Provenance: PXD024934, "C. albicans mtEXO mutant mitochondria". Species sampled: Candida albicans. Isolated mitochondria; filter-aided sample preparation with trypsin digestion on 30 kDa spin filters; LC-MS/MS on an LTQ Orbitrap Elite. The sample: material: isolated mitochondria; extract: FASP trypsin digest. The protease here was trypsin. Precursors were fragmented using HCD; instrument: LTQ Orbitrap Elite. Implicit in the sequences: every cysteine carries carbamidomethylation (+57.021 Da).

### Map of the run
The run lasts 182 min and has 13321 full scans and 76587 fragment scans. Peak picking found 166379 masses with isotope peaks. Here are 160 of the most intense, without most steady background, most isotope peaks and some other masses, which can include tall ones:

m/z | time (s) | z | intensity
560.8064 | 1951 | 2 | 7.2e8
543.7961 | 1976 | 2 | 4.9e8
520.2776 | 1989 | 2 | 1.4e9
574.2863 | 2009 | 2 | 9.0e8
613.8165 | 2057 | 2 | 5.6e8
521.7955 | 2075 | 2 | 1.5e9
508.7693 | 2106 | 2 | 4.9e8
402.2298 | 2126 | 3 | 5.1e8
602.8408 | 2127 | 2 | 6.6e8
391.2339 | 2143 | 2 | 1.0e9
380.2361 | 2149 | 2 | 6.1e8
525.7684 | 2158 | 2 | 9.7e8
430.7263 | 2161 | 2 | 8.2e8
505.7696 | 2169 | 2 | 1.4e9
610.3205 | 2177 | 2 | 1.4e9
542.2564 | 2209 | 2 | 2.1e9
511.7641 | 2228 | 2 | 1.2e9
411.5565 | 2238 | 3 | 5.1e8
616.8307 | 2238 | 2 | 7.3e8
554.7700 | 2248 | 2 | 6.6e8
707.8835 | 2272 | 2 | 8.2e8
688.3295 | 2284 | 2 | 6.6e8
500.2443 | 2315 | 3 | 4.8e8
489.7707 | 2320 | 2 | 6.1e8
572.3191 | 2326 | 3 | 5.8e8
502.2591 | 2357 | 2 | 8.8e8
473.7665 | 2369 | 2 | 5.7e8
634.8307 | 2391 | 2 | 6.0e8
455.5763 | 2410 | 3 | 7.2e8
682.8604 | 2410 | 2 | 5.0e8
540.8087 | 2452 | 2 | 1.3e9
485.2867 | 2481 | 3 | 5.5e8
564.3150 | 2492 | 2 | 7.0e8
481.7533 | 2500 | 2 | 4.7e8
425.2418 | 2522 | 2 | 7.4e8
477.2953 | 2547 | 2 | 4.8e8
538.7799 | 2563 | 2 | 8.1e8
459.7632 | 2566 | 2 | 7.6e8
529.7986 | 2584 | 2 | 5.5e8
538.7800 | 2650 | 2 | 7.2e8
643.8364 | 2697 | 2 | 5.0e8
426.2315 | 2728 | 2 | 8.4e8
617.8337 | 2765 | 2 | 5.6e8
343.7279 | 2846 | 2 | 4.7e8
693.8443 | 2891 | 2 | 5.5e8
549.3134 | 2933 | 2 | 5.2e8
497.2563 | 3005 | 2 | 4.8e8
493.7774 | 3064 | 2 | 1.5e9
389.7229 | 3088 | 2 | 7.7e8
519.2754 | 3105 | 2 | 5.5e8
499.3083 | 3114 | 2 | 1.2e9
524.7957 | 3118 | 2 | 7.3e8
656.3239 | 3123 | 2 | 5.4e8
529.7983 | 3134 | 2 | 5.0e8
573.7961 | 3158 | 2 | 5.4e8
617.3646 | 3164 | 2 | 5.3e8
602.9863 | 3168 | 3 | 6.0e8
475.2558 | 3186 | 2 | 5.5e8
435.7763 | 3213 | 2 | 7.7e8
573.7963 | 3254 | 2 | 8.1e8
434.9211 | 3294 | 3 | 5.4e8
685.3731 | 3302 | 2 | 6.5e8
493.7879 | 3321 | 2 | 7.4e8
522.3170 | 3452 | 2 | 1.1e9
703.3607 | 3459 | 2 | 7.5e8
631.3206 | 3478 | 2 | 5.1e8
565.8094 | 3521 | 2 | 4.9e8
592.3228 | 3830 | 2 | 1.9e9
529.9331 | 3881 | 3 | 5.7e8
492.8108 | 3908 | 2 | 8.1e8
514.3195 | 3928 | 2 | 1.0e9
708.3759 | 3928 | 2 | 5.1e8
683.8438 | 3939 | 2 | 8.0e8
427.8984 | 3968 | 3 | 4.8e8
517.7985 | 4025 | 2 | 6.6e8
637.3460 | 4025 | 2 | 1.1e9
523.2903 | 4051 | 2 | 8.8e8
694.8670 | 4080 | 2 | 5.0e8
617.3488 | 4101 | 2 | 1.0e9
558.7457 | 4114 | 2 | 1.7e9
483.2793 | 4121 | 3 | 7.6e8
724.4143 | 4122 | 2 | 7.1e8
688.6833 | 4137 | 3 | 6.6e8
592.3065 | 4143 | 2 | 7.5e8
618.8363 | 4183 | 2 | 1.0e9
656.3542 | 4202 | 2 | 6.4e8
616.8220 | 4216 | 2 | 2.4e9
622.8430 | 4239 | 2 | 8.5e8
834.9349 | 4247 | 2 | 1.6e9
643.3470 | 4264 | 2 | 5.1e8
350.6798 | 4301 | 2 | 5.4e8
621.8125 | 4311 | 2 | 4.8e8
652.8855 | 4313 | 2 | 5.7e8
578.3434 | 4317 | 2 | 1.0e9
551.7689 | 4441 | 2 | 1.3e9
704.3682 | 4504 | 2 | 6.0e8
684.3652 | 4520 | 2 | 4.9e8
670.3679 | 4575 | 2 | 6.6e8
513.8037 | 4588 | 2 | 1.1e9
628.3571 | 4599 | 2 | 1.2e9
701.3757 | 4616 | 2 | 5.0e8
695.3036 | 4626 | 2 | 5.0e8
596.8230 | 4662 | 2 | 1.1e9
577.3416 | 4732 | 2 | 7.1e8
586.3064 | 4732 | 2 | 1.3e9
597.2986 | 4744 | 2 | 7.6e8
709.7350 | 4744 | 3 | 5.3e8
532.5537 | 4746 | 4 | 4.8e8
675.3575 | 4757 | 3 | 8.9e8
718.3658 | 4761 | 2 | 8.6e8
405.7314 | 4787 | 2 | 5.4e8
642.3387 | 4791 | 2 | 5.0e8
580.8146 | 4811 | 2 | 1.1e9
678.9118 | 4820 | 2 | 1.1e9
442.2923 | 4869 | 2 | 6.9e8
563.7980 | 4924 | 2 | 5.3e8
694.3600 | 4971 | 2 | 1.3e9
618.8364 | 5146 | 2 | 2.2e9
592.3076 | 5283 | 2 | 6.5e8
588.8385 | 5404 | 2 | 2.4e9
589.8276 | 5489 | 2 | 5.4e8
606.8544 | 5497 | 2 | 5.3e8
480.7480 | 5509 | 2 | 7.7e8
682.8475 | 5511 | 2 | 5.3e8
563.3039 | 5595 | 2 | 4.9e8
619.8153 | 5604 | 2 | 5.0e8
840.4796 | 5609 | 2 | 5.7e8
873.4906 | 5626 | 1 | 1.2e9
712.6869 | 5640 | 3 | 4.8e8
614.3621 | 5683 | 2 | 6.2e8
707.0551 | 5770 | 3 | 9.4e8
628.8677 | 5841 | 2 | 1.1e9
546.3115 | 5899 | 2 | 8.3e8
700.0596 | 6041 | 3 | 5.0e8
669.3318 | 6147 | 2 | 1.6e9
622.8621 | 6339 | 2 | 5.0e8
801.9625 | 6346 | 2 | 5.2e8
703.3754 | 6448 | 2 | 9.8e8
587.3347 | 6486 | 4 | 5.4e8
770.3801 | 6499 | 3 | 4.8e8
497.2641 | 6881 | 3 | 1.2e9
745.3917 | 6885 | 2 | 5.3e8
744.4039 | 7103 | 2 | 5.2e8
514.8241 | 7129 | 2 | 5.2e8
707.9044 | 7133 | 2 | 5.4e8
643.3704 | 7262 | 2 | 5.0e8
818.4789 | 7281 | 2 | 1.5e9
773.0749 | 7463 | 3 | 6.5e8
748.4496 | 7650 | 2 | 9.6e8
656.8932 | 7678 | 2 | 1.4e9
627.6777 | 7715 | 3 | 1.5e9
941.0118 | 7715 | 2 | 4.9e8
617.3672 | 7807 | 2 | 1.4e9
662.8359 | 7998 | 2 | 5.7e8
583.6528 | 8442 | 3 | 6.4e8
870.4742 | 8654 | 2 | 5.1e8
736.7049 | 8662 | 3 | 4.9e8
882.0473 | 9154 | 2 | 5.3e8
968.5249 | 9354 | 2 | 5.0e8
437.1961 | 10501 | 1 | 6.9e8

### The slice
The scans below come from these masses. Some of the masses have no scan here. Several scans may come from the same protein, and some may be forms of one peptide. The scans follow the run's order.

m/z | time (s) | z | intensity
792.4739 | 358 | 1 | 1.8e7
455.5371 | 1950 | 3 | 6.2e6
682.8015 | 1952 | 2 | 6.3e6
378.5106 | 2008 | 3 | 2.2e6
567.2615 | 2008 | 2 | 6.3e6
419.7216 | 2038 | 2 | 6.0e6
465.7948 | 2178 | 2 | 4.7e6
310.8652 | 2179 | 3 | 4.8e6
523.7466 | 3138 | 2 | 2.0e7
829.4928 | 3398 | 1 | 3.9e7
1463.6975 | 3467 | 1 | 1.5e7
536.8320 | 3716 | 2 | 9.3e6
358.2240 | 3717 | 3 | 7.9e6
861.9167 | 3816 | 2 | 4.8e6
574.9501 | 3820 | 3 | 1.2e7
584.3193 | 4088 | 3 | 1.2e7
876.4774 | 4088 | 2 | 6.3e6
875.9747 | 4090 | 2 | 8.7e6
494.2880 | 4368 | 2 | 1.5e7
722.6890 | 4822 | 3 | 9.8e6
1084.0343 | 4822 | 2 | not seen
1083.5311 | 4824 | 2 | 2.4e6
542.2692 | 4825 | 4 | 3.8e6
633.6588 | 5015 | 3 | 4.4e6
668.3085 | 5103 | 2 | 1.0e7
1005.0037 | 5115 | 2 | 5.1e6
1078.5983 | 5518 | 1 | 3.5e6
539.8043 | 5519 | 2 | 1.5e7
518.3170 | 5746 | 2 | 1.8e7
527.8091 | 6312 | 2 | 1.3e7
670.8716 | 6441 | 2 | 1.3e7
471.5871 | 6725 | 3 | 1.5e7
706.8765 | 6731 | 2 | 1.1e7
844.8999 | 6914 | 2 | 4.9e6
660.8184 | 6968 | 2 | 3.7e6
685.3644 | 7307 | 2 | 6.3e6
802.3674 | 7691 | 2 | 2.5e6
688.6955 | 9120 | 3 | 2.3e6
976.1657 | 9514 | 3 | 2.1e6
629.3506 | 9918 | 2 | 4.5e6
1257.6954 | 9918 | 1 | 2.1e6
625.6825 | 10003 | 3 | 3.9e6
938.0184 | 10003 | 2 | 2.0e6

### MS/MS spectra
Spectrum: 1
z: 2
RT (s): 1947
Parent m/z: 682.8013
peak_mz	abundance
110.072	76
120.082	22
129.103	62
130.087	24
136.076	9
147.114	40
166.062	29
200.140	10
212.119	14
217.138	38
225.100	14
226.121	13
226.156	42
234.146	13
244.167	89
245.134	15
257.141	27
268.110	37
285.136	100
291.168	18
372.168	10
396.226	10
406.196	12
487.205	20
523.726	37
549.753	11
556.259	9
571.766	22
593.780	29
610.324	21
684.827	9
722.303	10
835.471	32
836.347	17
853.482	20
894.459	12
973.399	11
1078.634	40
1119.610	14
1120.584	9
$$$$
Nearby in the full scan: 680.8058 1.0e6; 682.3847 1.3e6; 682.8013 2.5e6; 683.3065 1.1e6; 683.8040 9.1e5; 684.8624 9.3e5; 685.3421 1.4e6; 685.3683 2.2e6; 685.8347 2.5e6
Leading candidate: MLFHNSNDDGSK
Confidence: 99%
Protein: Nuclear control of ATPase protein 2 (CAALFM_C303510CA, A0A1D8PJP3)
Peaks accounted for:
110.072 → immonium H
120.082 → immonium F
129.103 → y1-H2O
130.087 → y1-NH3
147.114 → y1
217.138 → a2
234.146 → y2
245.134 → b2
291.168 → y3
406.196 → y4
487.205 → y9^2
722.303 → y7
836.347 → y8
973.399 → y9

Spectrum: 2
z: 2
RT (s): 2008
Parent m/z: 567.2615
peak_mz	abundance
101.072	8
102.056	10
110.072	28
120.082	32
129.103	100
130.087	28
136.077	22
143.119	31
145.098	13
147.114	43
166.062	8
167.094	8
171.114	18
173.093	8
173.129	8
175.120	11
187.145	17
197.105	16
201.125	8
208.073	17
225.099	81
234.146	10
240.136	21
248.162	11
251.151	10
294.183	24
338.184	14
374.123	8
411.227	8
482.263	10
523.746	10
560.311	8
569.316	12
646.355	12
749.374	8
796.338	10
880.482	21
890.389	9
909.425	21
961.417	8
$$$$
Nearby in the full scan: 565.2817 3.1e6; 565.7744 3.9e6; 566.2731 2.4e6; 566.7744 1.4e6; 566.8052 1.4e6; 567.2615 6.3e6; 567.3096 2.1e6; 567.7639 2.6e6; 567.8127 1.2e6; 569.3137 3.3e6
Leading candidate: SHLEDEEFK
Confidence: 99%
Protein: Glucose-6-phosphate 1-dehydrogenase (ZWF1, A0A1D8PEG2)
Peaks accounted for:
102.056 → immonium E
110.072 → immonium H
120.082 → immonium F
129.103 → y1-H2O
130.087 → y1-NH3
147.114 → y1
197.105 → a2
225.099 → b2
251.151 → HL internal
294.183 → y2
338.184 → b3
374.123 → EDE internal
523.746 → y8^2
796.338 → y6
909.425 → y7

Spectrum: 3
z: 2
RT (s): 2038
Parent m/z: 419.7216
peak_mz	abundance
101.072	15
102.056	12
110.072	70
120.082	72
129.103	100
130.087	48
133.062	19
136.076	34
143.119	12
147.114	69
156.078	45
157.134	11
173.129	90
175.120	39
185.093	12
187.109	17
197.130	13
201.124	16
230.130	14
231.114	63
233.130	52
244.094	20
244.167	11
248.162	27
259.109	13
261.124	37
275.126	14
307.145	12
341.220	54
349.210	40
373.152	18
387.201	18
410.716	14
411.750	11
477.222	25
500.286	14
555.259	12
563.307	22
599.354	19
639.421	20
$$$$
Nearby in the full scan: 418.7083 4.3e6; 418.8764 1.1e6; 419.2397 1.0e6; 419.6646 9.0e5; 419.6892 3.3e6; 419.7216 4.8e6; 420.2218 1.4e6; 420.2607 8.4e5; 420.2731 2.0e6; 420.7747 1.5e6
Leading candidate: QFDVTTK
Confidence: 80%
Protein: Nuclear control of ATPase protein 2 (CAALFM_C303510CA, A0A1D8PJP3), if the peptide is right
Peaks accounted for:
101.072 → a1
120.082 → immonium F
129.103 → y1-H2O
130.087 → y1-NH3
147.114 → y1
248.162 → y2
259.109 → b2-NH3
349.210 → y3
373.152 → b3-H2O
410.716 → p-H2O^2
563.307 → y5

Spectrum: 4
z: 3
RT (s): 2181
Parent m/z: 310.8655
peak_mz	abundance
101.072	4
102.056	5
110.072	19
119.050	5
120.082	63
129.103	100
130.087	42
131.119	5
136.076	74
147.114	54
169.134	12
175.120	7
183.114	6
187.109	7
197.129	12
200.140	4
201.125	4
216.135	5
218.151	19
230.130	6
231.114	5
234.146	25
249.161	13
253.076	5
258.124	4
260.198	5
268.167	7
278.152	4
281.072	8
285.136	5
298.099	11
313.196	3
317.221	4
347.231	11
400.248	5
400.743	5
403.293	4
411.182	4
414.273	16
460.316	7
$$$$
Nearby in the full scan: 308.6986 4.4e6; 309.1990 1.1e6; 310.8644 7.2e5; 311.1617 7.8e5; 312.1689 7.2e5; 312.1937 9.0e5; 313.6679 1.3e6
Leading candidate: IQFKPVAK
Confidence: 98%
Protein: Glucose-6-phosphate 1-dehydrogenase (ZWF1, A0A1D8PEG2)
Peaks accounted for:
101.072 → immonium Q
120.082 → immonium F
129.103 → y1-H2O
130.087 → y1-NH3
147.114 → y1
200.140 → y2-H2O
201.125 → y2-NH3
218.151 → y2
268.167 → PVA internal
317.221 → y3
400.743 → y7-NH3^2
414.273 → y4

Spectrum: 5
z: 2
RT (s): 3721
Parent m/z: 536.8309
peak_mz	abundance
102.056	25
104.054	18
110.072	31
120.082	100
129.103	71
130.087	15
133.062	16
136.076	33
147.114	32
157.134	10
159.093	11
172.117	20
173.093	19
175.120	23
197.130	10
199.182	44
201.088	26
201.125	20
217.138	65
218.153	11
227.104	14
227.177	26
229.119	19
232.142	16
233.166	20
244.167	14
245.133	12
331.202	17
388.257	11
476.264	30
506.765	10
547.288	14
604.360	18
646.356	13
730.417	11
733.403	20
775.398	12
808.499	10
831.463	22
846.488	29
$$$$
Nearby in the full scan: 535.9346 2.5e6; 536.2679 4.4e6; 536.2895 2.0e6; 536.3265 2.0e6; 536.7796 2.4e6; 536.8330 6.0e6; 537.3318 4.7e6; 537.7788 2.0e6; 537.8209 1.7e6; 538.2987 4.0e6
Leading candidate: IIIEKPFGR
Confidence: 99%
Protein: Glucose-6-phosphate 1-dehydrogenase (ZWF1, A0A1D8PEG2)
Peaks accounted for:
102.056 → immonium E
120.082 → immonium F
175.120 → y1
199.182 → a2
227.177 → b2
232.142 → y2
476.264 → y4
604.360 → y5
733.403 → y6
846.488 → y7

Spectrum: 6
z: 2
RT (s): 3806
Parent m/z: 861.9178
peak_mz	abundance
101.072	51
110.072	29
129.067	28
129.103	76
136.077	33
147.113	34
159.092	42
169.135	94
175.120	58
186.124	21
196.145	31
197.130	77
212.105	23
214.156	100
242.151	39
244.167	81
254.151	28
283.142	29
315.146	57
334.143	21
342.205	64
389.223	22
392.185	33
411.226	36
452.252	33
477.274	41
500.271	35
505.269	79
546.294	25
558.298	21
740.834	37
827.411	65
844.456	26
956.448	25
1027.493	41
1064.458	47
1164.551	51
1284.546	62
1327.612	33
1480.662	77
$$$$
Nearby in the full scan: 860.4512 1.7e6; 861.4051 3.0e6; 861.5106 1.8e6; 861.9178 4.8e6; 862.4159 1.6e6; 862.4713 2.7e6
Leading candidate: GPQLYHAEPSGTFYR
Confidence: 99%
Protein: Proteasome subunit alpha type (PUP2, Q59PZ1)
Peaks accounted for:
101.072 → immonium Q
110.072 → immonium H
136.077 → immonium Y
175.120 → y1
283.142 → b3
827.411 → y7
956.448 → y8
1027.493 → y9
1164.551 → y10
1327.612 → y11
Further peaks fit a co-eluting peptide: QIPVGYSSNDDEEIR (2+, m/z 861.41): b2 242.151, y4 546.294, y9 1064.458, y11 1284.546, y13 1480.662

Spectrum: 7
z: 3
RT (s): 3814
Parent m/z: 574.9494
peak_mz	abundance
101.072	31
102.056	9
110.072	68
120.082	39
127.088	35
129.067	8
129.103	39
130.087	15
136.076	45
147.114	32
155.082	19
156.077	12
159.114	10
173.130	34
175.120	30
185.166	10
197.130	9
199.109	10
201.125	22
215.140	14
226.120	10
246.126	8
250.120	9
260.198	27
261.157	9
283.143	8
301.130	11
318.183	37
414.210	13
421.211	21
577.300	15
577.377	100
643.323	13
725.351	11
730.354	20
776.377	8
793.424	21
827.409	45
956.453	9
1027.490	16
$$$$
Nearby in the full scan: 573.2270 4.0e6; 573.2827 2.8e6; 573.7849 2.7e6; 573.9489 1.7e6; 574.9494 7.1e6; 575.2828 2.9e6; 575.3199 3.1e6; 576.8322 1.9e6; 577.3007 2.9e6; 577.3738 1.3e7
The same neutral mass as scan 6, in a different charge state and at about the same time. Shared peaks include that scan's b3, y1, y7, y8 and y9.
Leading candidate: GPQLYHAEPSGTFYR
Confidence: 99%
Protein: Proteasome subunit alpha type (PUP2, Q59PZ1)
Peaks accounted for:
101.072 → immonium Q
102.056 → immonium E
110.072 → immonium H
120.082 → immonium F
127.088 → a2
136.076 → immonium Y
155.082 → b2
175.120 → y1
226.120 → PQ internal
283.143 → b3
301.130 → YH internal
414.210 → y7^2
643.323 → y5
730.354 → y6
776.377 → y13-NH3^2
827.409 → y7
956.453 → y8
1027.490 → y9

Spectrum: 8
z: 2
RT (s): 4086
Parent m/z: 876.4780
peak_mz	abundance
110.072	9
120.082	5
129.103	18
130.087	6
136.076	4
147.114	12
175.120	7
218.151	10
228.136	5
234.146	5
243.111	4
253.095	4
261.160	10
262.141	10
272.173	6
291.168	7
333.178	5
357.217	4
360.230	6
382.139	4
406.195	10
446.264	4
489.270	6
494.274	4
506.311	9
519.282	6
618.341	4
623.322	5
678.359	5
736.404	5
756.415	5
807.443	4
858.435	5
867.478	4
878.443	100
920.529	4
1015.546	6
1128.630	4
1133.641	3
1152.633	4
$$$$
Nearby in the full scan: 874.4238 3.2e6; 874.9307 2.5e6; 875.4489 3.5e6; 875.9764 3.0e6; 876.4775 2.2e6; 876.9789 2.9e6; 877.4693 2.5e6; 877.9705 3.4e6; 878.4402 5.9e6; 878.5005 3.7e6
Leading candidate: KIDHEIALNVENIDK picked at isotope +1
Confidence: 99%
Protein: Nuclear control of ATPase protein 2 (CAALFM_C303510CA, A0A1D8PJP3)
Peaks accounted for:
110.072 → immonium H
129.103 → y1-H2O
130.087 → y1-NH3
147.114 → y1
262.141 → y2
357.217 → b3
382.139 → DHE internal
489.270 → y4
494.274 → b4
623.322 → b5
736.404 → b6
807.443 → b7
867.478 → p-NH3^2
920.529 → b8
1015.546 → y9
1128.630 → y10
1133.641 → b10

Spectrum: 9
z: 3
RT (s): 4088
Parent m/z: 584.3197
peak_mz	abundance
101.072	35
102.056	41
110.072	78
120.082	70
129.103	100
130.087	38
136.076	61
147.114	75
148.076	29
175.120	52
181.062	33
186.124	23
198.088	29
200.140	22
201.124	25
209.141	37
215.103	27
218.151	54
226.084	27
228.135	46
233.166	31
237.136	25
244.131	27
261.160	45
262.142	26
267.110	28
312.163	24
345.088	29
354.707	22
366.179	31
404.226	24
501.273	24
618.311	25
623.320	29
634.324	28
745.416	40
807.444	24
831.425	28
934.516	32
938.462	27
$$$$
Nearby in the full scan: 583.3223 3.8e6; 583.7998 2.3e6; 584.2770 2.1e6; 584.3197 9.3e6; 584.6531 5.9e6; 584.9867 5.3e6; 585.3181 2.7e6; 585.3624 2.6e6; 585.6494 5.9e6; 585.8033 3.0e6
Leading candidate: KIDHEIALNVENIDK
Confidence: 90%
Protein: Nuclear control of ATPase protein 2 (CAALFM_C303510CA, A0A1D8PJP3)
Peaks accounted for:
102.056 → immonium E
110.072 → immonium H
129.103 → y1-H2O
130.087 → y1-NH3
147.114 → y1
244.131 → y2-H2O
262.142 → y2
312.163 → b5^2
366.179 → IDH internal
404.226 → b7^2
618.311 → y5
623.320 → b5
745.416 → b13^2
807.444 → b7
831.425 → y7

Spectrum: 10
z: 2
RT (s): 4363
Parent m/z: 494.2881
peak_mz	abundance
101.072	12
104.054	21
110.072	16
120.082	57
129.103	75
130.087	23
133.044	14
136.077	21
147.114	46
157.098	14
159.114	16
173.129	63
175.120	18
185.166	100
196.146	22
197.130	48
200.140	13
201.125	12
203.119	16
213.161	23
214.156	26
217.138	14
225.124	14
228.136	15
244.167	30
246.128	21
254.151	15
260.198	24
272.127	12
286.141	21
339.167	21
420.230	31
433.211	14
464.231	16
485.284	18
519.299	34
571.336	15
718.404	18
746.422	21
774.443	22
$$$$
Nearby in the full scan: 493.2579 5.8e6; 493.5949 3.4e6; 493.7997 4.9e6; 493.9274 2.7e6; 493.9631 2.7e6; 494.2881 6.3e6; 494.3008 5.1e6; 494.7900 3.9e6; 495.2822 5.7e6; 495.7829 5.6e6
Leading candidate: QLNIVCLK
Confidence: 99%
Protein: Nuclear control of ATPase protein 2 (CAALFM_C303510CA, A0A1D8PJP3)
Peaks accounted for:
101.072 → a1
129.103 → y1-H2O
130.087 → y1-NH3
133.044 → immonium C(cam)
147.114 → y1
214.156 → a2
225.124 → b2-NH3
260.198 → y2
339.167 → b3-NH3
420.230 → y3
485.284 → p-H2O^2
519.299 → y4
746.422 → y6

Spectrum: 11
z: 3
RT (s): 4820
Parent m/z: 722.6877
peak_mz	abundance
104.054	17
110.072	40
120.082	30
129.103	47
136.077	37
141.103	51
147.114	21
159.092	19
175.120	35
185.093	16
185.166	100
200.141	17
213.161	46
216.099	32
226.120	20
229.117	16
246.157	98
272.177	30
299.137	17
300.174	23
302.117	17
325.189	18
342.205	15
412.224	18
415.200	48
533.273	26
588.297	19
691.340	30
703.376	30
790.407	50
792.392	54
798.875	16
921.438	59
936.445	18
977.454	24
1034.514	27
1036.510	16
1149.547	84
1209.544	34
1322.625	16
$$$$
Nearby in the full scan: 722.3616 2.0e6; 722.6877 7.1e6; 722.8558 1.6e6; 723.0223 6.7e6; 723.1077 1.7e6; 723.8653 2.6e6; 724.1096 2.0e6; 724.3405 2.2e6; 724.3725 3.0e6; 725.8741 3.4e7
Leading candidate: IVEIDHHIGCAMSGLTADAR
Confidence: 99%
Protein: Proteasome subunit alpha type (PUP2, Q59PZ1)
Peaks accounted for:
104.054 → immonium M
110.072 → immonium H
175.120 → y1
185.166 → a2
213.161 → b2
229.117 → VE internal
246.157 → y2
342.205 → b3
415.200 → y4-NH3
533.273 → y5
703.376 → y7
790.407 → y8
798.875 → y15^2
977.454 → y18^2
1209.544 → y12
1322.625 → y13

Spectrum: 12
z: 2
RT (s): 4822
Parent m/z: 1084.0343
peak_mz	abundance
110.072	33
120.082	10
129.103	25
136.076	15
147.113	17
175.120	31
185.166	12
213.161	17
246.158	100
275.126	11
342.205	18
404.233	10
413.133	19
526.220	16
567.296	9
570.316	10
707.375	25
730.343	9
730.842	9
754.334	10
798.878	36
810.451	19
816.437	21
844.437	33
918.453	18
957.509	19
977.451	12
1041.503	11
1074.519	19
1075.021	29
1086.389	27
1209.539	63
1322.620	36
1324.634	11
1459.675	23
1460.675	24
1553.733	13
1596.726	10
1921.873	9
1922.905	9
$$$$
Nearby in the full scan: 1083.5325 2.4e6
Leading candidate: IVEIDHHIGCAMSGLTADAR picked at isotope +1
Confidence: 90%
Protein: Proteasome subunit alpha type (PUP2, Q59PZ1)
Peaks accounted for:
110.072 → immonium H
175.120 → y1
185.166 → a2
213.161 → b2
246.158 → y2
275.126 → HH internal
342.205 → b3
570.316 → b5
707.375 → b6
730.343 → y14^2
730.842 → y14^2 13C
798.878 → y15^2
816.437 → a7
844.437 → b7
957.509 → b8
977.451 → y18^2
1074.519 → p-H2O^2
1075.021 → p-NH3^2
1209.539 → y12
1322.620 → y13
1459.675 → y14
1460.675 → y14 13C
1596.726 → y15

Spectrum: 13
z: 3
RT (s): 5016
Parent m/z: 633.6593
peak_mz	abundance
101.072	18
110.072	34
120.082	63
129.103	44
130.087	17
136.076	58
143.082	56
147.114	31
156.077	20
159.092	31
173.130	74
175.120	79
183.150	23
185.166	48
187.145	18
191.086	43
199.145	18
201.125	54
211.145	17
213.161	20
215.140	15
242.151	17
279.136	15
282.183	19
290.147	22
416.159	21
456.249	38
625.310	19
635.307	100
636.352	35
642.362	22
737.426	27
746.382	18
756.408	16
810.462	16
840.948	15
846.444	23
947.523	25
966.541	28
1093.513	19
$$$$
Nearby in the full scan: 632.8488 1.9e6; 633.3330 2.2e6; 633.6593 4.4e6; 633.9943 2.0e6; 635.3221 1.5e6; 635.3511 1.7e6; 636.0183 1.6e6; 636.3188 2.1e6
Leading candidate: SMSSGLEFIHSQGIIHR
Confidence: 90%
Protein: Cyclin-dependent protein kinase-activating kinase (CAK1, A0A1D8PH53)
Peaks accounted for:
101.072 → immonium Q
110.072 → immonium H
120.082 → immonium F
175.120 → y1
191.086 → a2
810.462 → y7
840.948 → y15^2
947.523 → y8

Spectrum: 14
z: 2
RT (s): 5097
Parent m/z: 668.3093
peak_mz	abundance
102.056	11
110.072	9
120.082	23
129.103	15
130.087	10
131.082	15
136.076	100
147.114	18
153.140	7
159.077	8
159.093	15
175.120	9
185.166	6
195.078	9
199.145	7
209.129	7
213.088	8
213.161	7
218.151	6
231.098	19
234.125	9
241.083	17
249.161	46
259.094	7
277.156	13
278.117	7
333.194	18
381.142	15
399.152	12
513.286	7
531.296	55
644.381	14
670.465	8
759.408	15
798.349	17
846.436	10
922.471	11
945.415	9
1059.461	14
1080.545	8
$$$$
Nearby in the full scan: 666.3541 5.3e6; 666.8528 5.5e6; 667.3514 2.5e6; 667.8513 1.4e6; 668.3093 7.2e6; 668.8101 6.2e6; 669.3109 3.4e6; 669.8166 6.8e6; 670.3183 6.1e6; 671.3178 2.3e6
Leading candidate: LYNFGCDTFAK
Confidence: 99%
Protein: Nuclear control of ATPase protein 2 (CAALFM_C303510CA, A0A1D8PJP3)
Peaks accounted for:
120.082 → immonium F
129.103 → y1-H2O
130.087 → y1-NH3
136.076 → immonium Y
147.114 → y1
218.151 → y2
249.161 → a2
277.156 → b2
278.117 → YN internal
798.349 → y7
945.415 → y8
1059.461 → y9

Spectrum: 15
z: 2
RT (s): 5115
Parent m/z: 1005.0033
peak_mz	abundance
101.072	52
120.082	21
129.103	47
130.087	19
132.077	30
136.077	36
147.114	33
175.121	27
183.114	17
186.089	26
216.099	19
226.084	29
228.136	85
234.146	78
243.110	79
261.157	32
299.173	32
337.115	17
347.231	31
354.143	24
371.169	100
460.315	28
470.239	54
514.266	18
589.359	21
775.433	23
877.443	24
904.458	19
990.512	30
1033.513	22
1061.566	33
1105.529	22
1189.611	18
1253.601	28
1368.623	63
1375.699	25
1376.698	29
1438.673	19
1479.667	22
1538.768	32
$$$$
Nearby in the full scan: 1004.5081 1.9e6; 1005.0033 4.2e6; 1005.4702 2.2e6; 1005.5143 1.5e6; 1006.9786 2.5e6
Leading candidate: NQQVYWQALNNSSTINK picked at isotope +1
Confidence: 99%
Protein: Nuclear control of ATPase protein 2 (CAALFM_C303510CA, A0A1D8PJP3)
Peaks accounted for:
101.072 → immonium Q
129.103 → y1-H2O
130.087 → y1-NH3
136.077 → immonium Y
147.114 → y1
226.084 → b2-NH3
228.136 → QV internal
243.110 → b2
261.157 → y2
299.173 → ALN internal
354.143 → b3-NH3
371.169 → b3
470.239 → b4
877.443 → y8
1061.566 → y10
1375.699 → y12
1376.698 → y12 13C
1538.768 → y13

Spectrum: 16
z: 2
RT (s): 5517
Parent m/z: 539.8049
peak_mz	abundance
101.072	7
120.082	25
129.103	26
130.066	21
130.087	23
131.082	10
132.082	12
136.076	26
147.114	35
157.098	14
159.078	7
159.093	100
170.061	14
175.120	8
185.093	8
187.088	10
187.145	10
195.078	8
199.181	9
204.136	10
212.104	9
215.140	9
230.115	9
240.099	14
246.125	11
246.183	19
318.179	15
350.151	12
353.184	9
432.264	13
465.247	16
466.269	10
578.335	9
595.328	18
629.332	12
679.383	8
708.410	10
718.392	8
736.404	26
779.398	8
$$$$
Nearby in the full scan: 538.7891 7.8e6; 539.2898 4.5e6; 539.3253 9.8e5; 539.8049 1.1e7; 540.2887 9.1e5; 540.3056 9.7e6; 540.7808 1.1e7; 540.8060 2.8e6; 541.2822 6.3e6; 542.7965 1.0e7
Leading candidate: QEIIYWVK
Confidence: 99%
Protein: Nuclear control of ATPase protein 2 (CAALFM_C303510CA, A0A1D8PJP3)
Peaks accounted for:
101.072 → a1
129.103 → y1-H2O
130.087 → y1-NH3
136.076 → immonium Y
147.114 → y1
159.093 → immonium W
230.115 → a2
240.099 → b2-H2O
246.183 → y2
350.151 → YW internal
353.184 → b3-H2O
432.264 → y3
466.269 → b4-H2O
595.328 → y4
629.332 → b5-H2O
708.410 → y5

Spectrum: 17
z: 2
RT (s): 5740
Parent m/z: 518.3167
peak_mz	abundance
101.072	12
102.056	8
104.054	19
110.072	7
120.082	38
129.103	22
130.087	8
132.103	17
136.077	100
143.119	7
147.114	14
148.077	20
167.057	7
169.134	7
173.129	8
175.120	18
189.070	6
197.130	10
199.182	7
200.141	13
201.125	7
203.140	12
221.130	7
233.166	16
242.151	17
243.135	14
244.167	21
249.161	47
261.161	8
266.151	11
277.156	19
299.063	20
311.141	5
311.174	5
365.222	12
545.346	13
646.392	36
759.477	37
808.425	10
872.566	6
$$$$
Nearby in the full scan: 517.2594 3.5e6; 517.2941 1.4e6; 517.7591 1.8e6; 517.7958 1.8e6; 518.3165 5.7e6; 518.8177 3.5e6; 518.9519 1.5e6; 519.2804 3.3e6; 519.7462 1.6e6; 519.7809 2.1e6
Leading candidate: YLITGSLLR
Confidence: 99%
Protein: Nuclear control of ATPase protein 2 (CAALFM_C303510CA, A0A1D8PJP3)
Peaks accounted for:
136.077 → immonium Y
173.129 → SL-CO internal
175.120 → y1
201.125 → SL internal
249.161 → a2
277.156 → b2
545.346 → y5
646.392 → y6
759.477 → y7
872.566 → y8

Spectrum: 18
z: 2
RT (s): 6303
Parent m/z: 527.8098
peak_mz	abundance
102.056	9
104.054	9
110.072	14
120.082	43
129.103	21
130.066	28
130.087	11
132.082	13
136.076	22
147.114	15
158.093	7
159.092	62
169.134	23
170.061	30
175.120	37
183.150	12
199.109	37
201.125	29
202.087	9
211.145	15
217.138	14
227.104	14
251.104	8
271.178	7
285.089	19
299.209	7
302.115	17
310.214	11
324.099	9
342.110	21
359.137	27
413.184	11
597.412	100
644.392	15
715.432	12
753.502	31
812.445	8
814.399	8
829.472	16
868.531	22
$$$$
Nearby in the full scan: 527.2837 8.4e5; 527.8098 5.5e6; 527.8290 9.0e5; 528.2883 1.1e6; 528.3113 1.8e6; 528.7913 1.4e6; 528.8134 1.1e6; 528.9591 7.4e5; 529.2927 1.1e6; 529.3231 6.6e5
Leading candidate: WDGVPIVLR
Confidence: 99%
Protein: Glucose-6-phosphate 1-dehydrogenase (ZWF1, A0A1D8PEG2)
Peaks accounted for:
158.093 → y1-NH3
159.092 → immonium W
175.120 → y1
271.178 → y2-NH3
299.209 → y5^2
302.115 → b2
310.214 → VPI internal
359.137 → b3
597.412 → y5
753.502 → y7
868.531 → y8

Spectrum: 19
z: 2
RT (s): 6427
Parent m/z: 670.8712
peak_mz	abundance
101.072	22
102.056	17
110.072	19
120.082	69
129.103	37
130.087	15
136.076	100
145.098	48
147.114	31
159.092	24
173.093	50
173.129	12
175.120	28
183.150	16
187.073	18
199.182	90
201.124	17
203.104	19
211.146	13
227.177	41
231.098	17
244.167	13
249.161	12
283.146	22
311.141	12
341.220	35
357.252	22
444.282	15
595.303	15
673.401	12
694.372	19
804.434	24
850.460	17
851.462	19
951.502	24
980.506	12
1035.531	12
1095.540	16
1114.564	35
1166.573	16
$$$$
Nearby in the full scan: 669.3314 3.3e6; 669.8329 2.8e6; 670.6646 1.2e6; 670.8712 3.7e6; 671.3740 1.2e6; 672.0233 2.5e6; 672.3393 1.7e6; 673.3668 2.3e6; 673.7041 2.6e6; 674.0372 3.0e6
Leading candidate: LIYFMQTSPIK
Confidence: 99%
Protein: Nuclear control of ATPase protein 2 (CAALFM_C303510CA, A0A1D8PJP3)
Peaks accounted for:
101.072 → immonium Q
120.082 → immonium F
129.103 → y1-H2O
130.087 → y1-NH3
136.076 → immonium Y
147.114 → y1
183.150 → PI-CO internal
199.182 → a2
211.146 → PI internal
227.177 → b2
283.146 → YF-CO internal
311.141 → YF internal
357.252 → y3
444.282 → y4
804.434 → y7
951.502 → y8
1114.564 → y9

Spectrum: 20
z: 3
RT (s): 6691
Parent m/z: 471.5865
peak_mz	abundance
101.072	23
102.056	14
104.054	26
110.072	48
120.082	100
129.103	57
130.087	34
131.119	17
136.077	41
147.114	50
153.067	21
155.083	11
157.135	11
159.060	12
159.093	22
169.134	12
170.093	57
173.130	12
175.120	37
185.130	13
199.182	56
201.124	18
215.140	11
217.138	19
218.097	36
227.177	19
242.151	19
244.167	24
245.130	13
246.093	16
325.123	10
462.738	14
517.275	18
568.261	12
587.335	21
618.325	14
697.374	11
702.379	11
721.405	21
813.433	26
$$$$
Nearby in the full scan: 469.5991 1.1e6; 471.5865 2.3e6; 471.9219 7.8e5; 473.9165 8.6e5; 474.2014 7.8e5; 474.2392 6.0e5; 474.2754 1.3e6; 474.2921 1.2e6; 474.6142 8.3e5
Leading candidate: NMILQAMEHVVK
Confidence: 90%
Protein: Nuclear control of ATPase protein 2 (CAALFM_C303510CA, A0A1D8PJP3)
Peaks accounted for:
101.072 → immonium Q
102.056 → immonium E
104.054 → immonium M
110.072 → immonium H
129.103 → y1-H2O
130.087 → y1-NH3
147.114 → y1
173.130 → y3^2
218.097 → a2
246.093 → b2
462.738 → y8-NH3^2
813.433 → y7

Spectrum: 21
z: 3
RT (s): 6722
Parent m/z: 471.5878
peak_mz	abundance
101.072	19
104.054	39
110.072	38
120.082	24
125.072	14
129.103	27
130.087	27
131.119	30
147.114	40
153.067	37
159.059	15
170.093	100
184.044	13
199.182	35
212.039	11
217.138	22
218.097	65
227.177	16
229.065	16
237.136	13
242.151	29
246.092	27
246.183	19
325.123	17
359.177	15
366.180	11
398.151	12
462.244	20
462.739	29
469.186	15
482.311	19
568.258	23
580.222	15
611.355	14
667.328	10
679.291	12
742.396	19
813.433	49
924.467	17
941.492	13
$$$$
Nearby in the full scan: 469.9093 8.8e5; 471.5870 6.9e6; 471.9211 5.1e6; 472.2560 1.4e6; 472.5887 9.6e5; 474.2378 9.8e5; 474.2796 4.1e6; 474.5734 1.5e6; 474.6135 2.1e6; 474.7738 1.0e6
The same precursor as scan 20. The peaks in common include that scan's b2, y1 and y7.
Leading candidate: NMILQAMEHVVK
Confidence: 99%
Protein: Nuclear control of ATPase protein 2 (CAALFM_C303510CA, A0A1D8PJP3)
Peaks accounted for:
101.072 → immonium Q
104.054 → immonium M
110.072 → immonium H
129.103 → y1-H2O
130.087 → y1-NH3
147.114 → y1
199.182 → IL-CO internal
218.097 → a2
227.177 → IL internal
229.065 → b2-NH3
237.136 → HV internal
242.151 → LQ internal
246.092 → b2
246.183 → y2
359.177 → b3
366.180 → EHV internal
398.151 → MEH internal
462.244 → y8-H2O^2
462.739 → y8-NH3^2
469.186 → AMEH internal
482.311 → y4
611.355 → y5
742.396 → y6
813.433 → y7
924.467 → y8-NH3
941.492 → y8

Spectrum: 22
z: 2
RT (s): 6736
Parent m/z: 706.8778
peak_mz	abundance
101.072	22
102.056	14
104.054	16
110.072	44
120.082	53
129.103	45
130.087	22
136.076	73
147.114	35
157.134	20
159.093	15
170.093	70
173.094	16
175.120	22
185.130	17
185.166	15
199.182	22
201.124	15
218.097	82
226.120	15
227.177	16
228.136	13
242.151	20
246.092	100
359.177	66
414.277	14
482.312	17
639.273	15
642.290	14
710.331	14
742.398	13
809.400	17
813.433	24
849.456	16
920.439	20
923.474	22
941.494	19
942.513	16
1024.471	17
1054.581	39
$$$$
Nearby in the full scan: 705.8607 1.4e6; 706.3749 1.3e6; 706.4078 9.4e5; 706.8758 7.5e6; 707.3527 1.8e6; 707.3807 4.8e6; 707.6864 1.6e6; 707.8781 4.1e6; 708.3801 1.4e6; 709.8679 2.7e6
The same neutral mass as scan 21, at another charge and at about the same time. Recurring here: that scan's b2, b3, y1, y4, y6, y7 and y8.
Leading candidate: NMILQAMEHVVK
Confidence: 99%
Protein: Nuclear control of ATPase protein 2 (CAALFM_C303510CA, A0A1D8PJP3)
Peaks accounted for:
101.072 → immonium Q
102.056 → immonium E
104.054 → immonium M
110.072 → immonium H
129.103 → y1-H2O
130.087 → y1-NH3
147.114 → y1
199.182 → IL-CO internal
218.097 → a2
227.177 → IL internal
242.151 → LQ internal
246.092 → b2
359.177 → b3
482.312 → y4
742.398 → y6
813.433 → y7
923.474 → y8-H2O
941.494 → y8
1054.581 → y9

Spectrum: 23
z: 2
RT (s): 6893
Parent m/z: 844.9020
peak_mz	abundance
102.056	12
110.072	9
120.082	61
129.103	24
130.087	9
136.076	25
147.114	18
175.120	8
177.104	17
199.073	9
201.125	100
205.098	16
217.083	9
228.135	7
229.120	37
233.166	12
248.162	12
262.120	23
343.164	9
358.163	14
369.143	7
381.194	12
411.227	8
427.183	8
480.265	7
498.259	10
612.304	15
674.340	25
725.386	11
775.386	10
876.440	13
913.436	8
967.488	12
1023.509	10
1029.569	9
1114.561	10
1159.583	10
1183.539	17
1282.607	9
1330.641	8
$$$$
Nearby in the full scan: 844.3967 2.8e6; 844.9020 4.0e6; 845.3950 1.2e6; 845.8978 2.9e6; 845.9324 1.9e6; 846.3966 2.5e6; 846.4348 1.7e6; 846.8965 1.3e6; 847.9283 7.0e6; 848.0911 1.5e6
Leading candidate: DIESEFNQLNSYTK picked at isotope +1
Confidence: 99%
Protein: Nuclear control of ATPase protein 2 (CAALFM_C303510CA, A0A1D8PJP3)
Peaks accounted for:
102.056 → immonium E
120.082 → immonium F
129.103 → y1-H2O
130.087 → y1-NH3
136.076 → immonium Y
147.114 → y1
199.073 → ES-H2O internal
201.125 → a2
217.083 → ES internal
228.135 → LN internal
229.120 → b2
248.162 → y2
262.120 → FN internal
358.163 → b3
411.227 → y3
427.183 → b4-H2O
498.259 → y4
612.304 → y5
725.386 → y6
967.488 → y8
1114.561 → y9
1330.641 → y11

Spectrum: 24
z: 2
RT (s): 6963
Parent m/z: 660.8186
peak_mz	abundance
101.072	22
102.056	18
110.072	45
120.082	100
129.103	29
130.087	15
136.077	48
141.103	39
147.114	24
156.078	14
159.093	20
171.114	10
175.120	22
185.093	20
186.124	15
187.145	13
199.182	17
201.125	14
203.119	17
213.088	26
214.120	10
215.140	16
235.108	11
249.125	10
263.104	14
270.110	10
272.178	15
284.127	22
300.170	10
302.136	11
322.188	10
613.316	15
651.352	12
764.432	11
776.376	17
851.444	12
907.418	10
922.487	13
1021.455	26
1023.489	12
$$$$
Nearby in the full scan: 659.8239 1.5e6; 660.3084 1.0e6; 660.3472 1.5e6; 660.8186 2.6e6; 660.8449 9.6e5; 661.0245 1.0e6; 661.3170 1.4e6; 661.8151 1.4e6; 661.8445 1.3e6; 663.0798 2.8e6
Leading candidate: IWNMYGAYFR
Confidence: 99%
Protein: Nuclear control of ATPase protein 2 (CAALFM_C303510CA, A0A1D8PJP3)
Peaks accounted for:
120.082 → immonium F
136.077 → immonium Y
159.093 → immonium W
175.120 → y1
272.178 → a2
300.170 → b2
322.188 → y2
613.316 → y5
776.376 → y6
907.418 → y7
1021.455 → y8

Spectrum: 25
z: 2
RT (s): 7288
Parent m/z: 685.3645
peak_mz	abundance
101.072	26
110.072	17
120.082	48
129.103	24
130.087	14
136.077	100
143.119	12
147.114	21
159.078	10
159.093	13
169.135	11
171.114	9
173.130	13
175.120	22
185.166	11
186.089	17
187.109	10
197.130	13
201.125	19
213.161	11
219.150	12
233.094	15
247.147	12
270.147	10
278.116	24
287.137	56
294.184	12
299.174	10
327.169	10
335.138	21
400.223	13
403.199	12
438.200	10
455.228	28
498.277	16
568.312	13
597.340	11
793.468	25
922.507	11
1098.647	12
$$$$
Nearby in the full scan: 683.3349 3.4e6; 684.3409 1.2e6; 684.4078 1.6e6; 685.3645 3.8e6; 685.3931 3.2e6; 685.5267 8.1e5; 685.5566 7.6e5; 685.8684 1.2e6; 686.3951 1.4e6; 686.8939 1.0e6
Leading candidate: YNGIEPVVGFFK
Confidence: 99%
Protein: Nuclear control of ATPase protein 2 (CAALFM_C303510CA, A0A1D8PJP3)
Peaks accounted for:
120.082 → immonium F
129.103 → y1-H2O
130.087 → y1-NH3
136.077 → immonium Y
143.119 → GI-CO internal
147.114 → y1
169.135 → PV-CO internal
171.114 → GI internal
197.130 → PV internal
278.116 → b2
294.184 → y2
335.138 → b3
498.277 → y4
597.340 → y5
793.468 → y7
922.507 → y8

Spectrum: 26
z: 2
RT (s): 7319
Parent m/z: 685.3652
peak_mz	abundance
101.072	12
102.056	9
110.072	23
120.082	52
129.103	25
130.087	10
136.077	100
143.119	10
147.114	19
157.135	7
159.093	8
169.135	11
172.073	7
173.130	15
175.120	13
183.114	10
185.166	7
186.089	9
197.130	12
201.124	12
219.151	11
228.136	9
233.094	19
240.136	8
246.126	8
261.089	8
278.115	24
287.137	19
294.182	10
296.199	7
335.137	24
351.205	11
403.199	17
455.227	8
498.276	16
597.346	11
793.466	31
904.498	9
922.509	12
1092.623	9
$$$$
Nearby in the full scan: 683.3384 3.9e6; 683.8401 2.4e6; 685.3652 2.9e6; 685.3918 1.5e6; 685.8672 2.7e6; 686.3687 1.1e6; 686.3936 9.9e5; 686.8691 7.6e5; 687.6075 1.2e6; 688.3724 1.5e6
The same precursor as scan 25. The peaks in common include scan 25's b2, b3, y1, y2, y4, y5, y7 and y8.
Leading candidate: YNGIEPVVGFFK
Confidence: 99%
Protein: Nuclear control of ATPase protein 2 (CAALFM_C303510CA, A0A1D8PJP3)
Peaks accounted for:
102.056 → immonium E
120.082 → immonium F
129.103 → y1-H2O
130.087 → y1-NH3
136.077 → immonium Y
147.114 → y1
169.135 → PV-CO internal
172.073 → NG internal
197.130 → PV internal
261.089 → b2-NH3
278.115 → b2
294.182 → y2
296.199 → PVV internal
335.137 → b3
498.276 → y4
597.346 → y5
793.466 → y7
904.498 → y8-H2O
922.509 → y8
1092.623 → y10

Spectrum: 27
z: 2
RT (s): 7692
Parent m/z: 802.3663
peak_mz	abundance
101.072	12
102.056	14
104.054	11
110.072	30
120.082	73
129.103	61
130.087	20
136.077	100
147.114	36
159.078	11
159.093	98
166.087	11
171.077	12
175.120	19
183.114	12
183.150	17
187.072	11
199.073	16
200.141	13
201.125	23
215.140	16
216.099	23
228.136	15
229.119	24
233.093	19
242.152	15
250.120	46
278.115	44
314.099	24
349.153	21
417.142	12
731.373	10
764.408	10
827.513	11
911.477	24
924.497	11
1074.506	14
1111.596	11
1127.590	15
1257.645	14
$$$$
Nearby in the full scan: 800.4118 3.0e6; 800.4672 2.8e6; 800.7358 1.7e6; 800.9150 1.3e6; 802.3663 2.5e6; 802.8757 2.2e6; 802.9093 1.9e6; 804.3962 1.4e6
Leading candidate: DDWIDDLNELNNK
Confidence: 90%
Protein: Nuclear control of ATPase protein 2 (CAALFM_C303510CA, A0A1D8PJP3)
Peaks accounted for:
102.056 → immonium E
129.103 → y1-H2O
130.087 → y1-NH3
147.114 → y1
159.093 → immonium W
417.142 → b3
731.373 → y6
1074.506 → y9

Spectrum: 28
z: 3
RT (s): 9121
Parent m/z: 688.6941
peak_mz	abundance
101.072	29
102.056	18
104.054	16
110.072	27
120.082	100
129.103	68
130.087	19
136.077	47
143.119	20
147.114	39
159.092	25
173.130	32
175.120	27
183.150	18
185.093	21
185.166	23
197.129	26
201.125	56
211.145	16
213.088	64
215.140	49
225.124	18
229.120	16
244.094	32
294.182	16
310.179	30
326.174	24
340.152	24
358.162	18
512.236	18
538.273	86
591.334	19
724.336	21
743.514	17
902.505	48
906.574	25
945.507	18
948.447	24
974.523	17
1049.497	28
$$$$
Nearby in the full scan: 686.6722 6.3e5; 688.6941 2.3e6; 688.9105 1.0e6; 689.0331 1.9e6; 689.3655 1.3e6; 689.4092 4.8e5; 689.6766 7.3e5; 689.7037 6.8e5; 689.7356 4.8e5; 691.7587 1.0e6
Leading candidate: KIDFIGLDLPDIADPMYK
Confidence: 90%
Protein: Uncharacterized protein (CAALFM_C505270CA, Q5AK00)
Peaks accounted for:
104.054 → immonium M
120.082 → immonium F
129.103 → y1-H2O
130.087 → y1-NH3
136.077 → immonium Y
147.114 → y1
310.179 → y2
326.174 → DLP internal
512.236 → PDIAD internal
538.273 → y4
724.336 → y6
902.505 → b8
1049.497 → y9

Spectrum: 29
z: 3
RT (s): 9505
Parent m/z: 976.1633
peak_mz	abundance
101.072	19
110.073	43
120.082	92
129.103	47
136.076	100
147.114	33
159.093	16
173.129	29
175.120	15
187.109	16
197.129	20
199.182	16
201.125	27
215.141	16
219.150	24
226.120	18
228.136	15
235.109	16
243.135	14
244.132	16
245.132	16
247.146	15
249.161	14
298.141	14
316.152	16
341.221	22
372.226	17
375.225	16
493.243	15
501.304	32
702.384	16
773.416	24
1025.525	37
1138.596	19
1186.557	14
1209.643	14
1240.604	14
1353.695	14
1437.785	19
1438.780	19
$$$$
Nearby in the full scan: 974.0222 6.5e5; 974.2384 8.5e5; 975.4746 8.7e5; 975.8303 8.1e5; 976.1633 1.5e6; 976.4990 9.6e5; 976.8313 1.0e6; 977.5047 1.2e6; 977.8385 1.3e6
Leading candidate: LSDYYIDKELIYNSAISDIYTAIDK
Confidence: 90%
Protein: Cyclin-dependent protein kinase-activating kinase (CAK1, A0A1D8PH53)
Peaks accounted for:
129.103 → y1-H2O
136.076 → immonium Y
147.114 → y1
173.129 → a2
201.125 → b2
244.132 → y2-H2O
298.141 → b3-H2O
316.152 → b3
375.225 → y3
1025.525 → y9
1138.596 → y10
1209.643 → y11
1240.604 → b10
1353.695 → b11

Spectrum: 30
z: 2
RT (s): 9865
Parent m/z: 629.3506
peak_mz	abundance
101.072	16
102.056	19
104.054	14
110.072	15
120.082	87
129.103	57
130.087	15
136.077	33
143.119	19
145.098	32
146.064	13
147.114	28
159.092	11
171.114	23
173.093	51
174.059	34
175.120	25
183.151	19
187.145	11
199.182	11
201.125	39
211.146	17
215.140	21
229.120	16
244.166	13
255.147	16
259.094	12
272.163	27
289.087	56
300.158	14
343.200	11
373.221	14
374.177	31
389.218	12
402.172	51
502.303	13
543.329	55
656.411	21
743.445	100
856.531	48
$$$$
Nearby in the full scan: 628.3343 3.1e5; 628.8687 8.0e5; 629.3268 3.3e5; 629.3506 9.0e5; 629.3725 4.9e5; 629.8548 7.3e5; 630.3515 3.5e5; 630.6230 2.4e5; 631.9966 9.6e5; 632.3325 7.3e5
Leading candidate: [Acetyl]-MDLISLGLTPR
Confidence: 99%
Protein: Nuclear control of ATPase protein 2 (CAALFM_C303510CA, A0A1D8PJP3)
Peaks accounted for:
104.054 → immonium M
143.119 → LG-CO internal
146.064 → a1
171.114 → LG internal
174.059 → b1
175.120 → y1
187.145 → LT-CO internal
201.125 → IS internal
215.140 → LT internal
229.120 → DL internal
255.147 → y2-NH3
272.163 → GLT internal
289.087 → b2
373.221 → y3
374.177 → a3
402.172 → b3
543.329 → y5
656.411 → y6
743.445 → y7
856.531 → y8

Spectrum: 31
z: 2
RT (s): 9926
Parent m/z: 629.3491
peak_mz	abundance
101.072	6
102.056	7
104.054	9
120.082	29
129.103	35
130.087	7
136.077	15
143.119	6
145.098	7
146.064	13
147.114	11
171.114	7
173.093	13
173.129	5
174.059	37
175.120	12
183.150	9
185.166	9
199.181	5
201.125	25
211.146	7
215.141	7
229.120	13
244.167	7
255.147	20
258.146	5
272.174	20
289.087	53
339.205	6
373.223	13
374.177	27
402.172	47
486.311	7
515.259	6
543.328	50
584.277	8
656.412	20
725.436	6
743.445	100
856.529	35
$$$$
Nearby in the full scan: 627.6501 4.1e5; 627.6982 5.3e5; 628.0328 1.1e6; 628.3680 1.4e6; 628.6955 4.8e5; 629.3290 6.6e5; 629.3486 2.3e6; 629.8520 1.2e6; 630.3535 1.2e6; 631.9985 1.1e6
Same precursor as scan 30. Recurring here: that scan's b2, b3, y1, y3, y5, y6, y7 and y8.
Leading candidate: [Acetyl]-MDLISLGLTPR
Confidence: 99%
Protein: Nuclear control of ATPase protein 2 (CAALFM_C303510CA, A0A1D8PJP3)
Peaks accounted for:
104.054 → immonium M
143.119 → LG-CO internal
146.064 → a1
171.114 → LG internal
173.129 → IS-CO internal
174.059 → b1
175.120 → y1
201.125 → IS internal
215.141 → LT internal
229.120 → DL internal
255.147 → y2-NH3
258.146 → SLG internal
272.174 → y2
289.087 → b2
373.223 → y3
374.177 → a3
402.172 → b3
486.311 → y4
515.259 → b4
543.328 → y5
584.277 → b5-H2O
656.412 → y6
725.436 → y7-H2O
743.445 → y7
856.529 → y8

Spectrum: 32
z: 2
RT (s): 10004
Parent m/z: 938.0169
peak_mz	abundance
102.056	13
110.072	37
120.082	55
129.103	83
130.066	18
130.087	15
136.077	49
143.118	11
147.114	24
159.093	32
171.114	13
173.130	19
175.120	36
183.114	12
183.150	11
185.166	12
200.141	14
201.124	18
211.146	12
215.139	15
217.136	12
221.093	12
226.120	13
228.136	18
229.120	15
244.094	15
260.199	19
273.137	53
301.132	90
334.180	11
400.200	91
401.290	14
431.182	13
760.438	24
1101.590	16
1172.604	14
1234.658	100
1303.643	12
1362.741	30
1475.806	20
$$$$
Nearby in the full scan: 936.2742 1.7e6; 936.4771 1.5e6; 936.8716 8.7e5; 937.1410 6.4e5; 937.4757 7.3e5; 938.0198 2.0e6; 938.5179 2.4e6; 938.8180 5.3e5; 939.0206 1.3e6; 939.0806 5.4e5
Leading candidate: NWVIKPVYDMLDILR
Confidence: 99%
Protein: Nuclear control of ATPase protein 2 (CAALFM_C303510CA, A0A1D8PJP3)
Peaks accounted for:
136.077 → immonium Y
159.093 → immonium W
175.120 → y1
201.124 → LD-CO internal
229.120 → LD internal
273.137 → a2
301.132 → b2
400.200 → b3
401.290 → y3
760.438 → y6
1234.658 → y10
1362.741 → y11

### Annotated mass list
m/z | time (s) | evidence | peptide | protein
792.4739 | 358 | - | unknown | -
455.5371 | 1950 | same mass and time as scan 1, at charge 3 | MLFHNSNDDGSK | Nuclear control of ATPase protein 2 (A0A1D8PJP3)
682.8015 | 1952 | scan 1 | MLFHNSNDDGSK | Nuclear control of ATPase protein 2 (A0A1D8PJP3)
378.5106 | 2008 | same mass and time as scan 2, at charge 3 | SHLEDEEFK | ZWF1
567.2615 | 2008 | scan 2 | SHLEDEEFK | ZWF1
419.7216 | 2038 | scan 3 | QFDVTTK (uncertain) | Nuclear control of ATPase protein 2 (A0A1D8PJP3), if the peptide is right
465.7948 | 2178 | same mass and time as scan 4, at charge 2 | IQFKPVAK | ZWF1
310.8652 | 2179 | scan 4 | IQFKPVAK | ZWF1
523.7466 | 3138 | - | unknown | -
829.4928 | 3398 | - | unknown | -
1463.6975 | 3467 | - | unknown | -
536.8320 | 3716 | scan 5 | IIIEKPFGR | ZWF1
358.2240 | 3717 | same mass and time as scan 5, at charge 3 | IIIEKPFGR | ZWF1
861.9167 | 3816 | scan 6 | GPQLYHAEPSGTFYR | PUP2
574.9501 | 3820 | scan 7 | GPQLYHAEPSGTFYR | PUP2
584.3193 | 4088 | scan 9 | KIDHEIALNVENIDK | Nuclear control of ATPase protein 2 (A0A1D8PJP3)
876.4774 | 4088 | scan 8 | KIDHEIALNVENIDK picked at isotope +1 | Nuclear control of ATPase protein 2 (A0A1D8PJP3)
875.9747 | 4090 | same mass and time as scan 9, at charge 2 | KIDHEIALNVENIDK | Nuclear control of ATPase protein 2 (A0A1D8PJP3)
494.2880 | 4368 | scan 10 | QLNIVCLK | Nuclear control of ATPase protein 2 (A0A1D8PJP3)
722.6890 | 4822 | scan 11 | IVEIDHHIGCAMSGLTADAR | PUP2
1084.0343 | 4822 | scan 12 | IVEIDHHIGCAMSGLTADAR picked at isotope +1 | PUP2
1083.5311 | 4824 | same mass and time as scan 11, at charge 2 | IVEIDHHIGCAMSGLTADAR | PUP2
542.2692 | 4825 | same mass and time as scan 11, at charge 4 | IVEIDHHIGCAMSGLTADAR | PUP2
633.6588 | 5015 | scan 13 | SMSSGLEFIHSQGIIHR | CAK1
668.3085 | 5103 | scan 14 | LYNFGCDTFAK | Nuclear control of ATPase protein 2 (A0A1D8PJP3)
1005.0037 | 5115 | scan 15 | NQQVYWQALNNSSTINK picked at isotope +1 | Nuclear control of ATPase protein 2 (A0A1D8PJP3)
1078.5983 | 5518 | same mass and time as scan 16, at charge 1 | QEIIYWVK | Nuclear control of ATPase protein 2 (A0A1D8PJP3)
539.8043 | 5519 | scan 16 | QEIIYWVK | Nuclear control of ATPase protein 2 (A0A1D8PJP3)
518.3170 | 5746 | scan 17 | YLITGSLLR | Nuclear control of ATPase protein 2 (A0A1D8PJP3)
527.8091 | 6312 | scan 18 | WDGVPIVLR | ZWF1
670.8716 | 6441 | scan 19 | LIYFMQTSPIK | Nuclear control of ATPase protein 2 (A0A1D8PJP3)
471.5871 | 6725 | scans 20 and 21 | NMILQAMEHVVK | Nuclear control of ATPase protein 2 (A0A1D8PJP3)
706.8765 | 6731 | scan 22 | NMILQAMEHVVK | Nuclear control of ATPase protein 2 (A0A1D8PJP3)
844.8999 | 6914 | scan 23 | DIESEFNQLNSYTK picked at isotope +1 | Nuclear control of ATPase protein 2 (A0A1D8PJP3)
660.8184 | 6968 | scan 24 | IWNMYGAYFR | Nuclear control of ATPase protein 2 (A0A1D8PJP3)
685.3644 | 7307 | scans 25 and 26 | YNGIEPVVGFFK | Nuclear control of ATPase protein 2 (A0A1D8PJP3)
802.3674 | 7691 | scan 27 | DDWIDDLNELNNK | Nuclear control of ATPase protein 2 (A0A1D8PJP3)
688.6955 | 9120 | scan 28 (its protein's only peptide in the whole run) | KIDFIGLDLPDIADPMYK | Uncharacterized protein (Q5AK00) (rests on one peptide)
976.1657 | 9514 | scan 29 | LSDYYIDKELIYNSAISDIYTAIDK | CAK1
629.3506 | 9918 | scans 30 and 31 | [Acetyl]-MDLISLGLTPR | Nuclear control of ATPase protein 2 (A0A1D8PJP3)
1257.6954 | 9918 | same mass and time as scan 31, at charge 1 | [Acetyl]-MDLISLGLTPR | Nuclear control of ATPase protein 2 (A0A1D8PJP3)
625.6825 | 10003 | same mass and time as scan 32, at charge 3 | NWVIKPVYDMLDILR | Nuclear control of ATPase protein 2 (A0A1D8PJP3)
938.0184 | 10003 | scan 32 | NWVIKPVYDMLDILR | Nuclear control of ATPase protein 2 (A0A1D8PJP3)

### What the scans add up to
- Scans 1, 8, 9, 10, 14, 15, 16, 17, 19, 20, 21, 22, 23, 24, 25, 26, 27, 30, 31 and 32: 15 peptides of Nuclear control of ATPase protein 2 (CAALFM_C303510CA, A0A1D8PJP3). These scans cover residues 1-11, 28-41, 155-193, 197-208, 306-320, 360-371, 412-446, 515-523, 593-600, 666-678 and 692-701 of its 701 residues. Scan 3 may belong here too.
- Scans 2, 4, 5 and 18: 4 peptides of Glucose-6-phosphate 1-dehydrogenase (ZWF1, A0A1D8PEG2). These scans cover residues 51-59, 153-161, 332-340 and 354-361 of its 507 residues.
- Scans 6, 7, 11 and 12: 2 peptides of Proteasome subunit alpha type (PUP2, Q59PZ1). These scans cover residues 67-86 and 152-166 of its 255 residues.
- Scans 13 and 29: 2 peptides of Cyclin-dependent protein kinase-activating kinase (CAK1, A0A1D8PH53). These scans cover residues 3-27 and 135-151 of its 339 residues.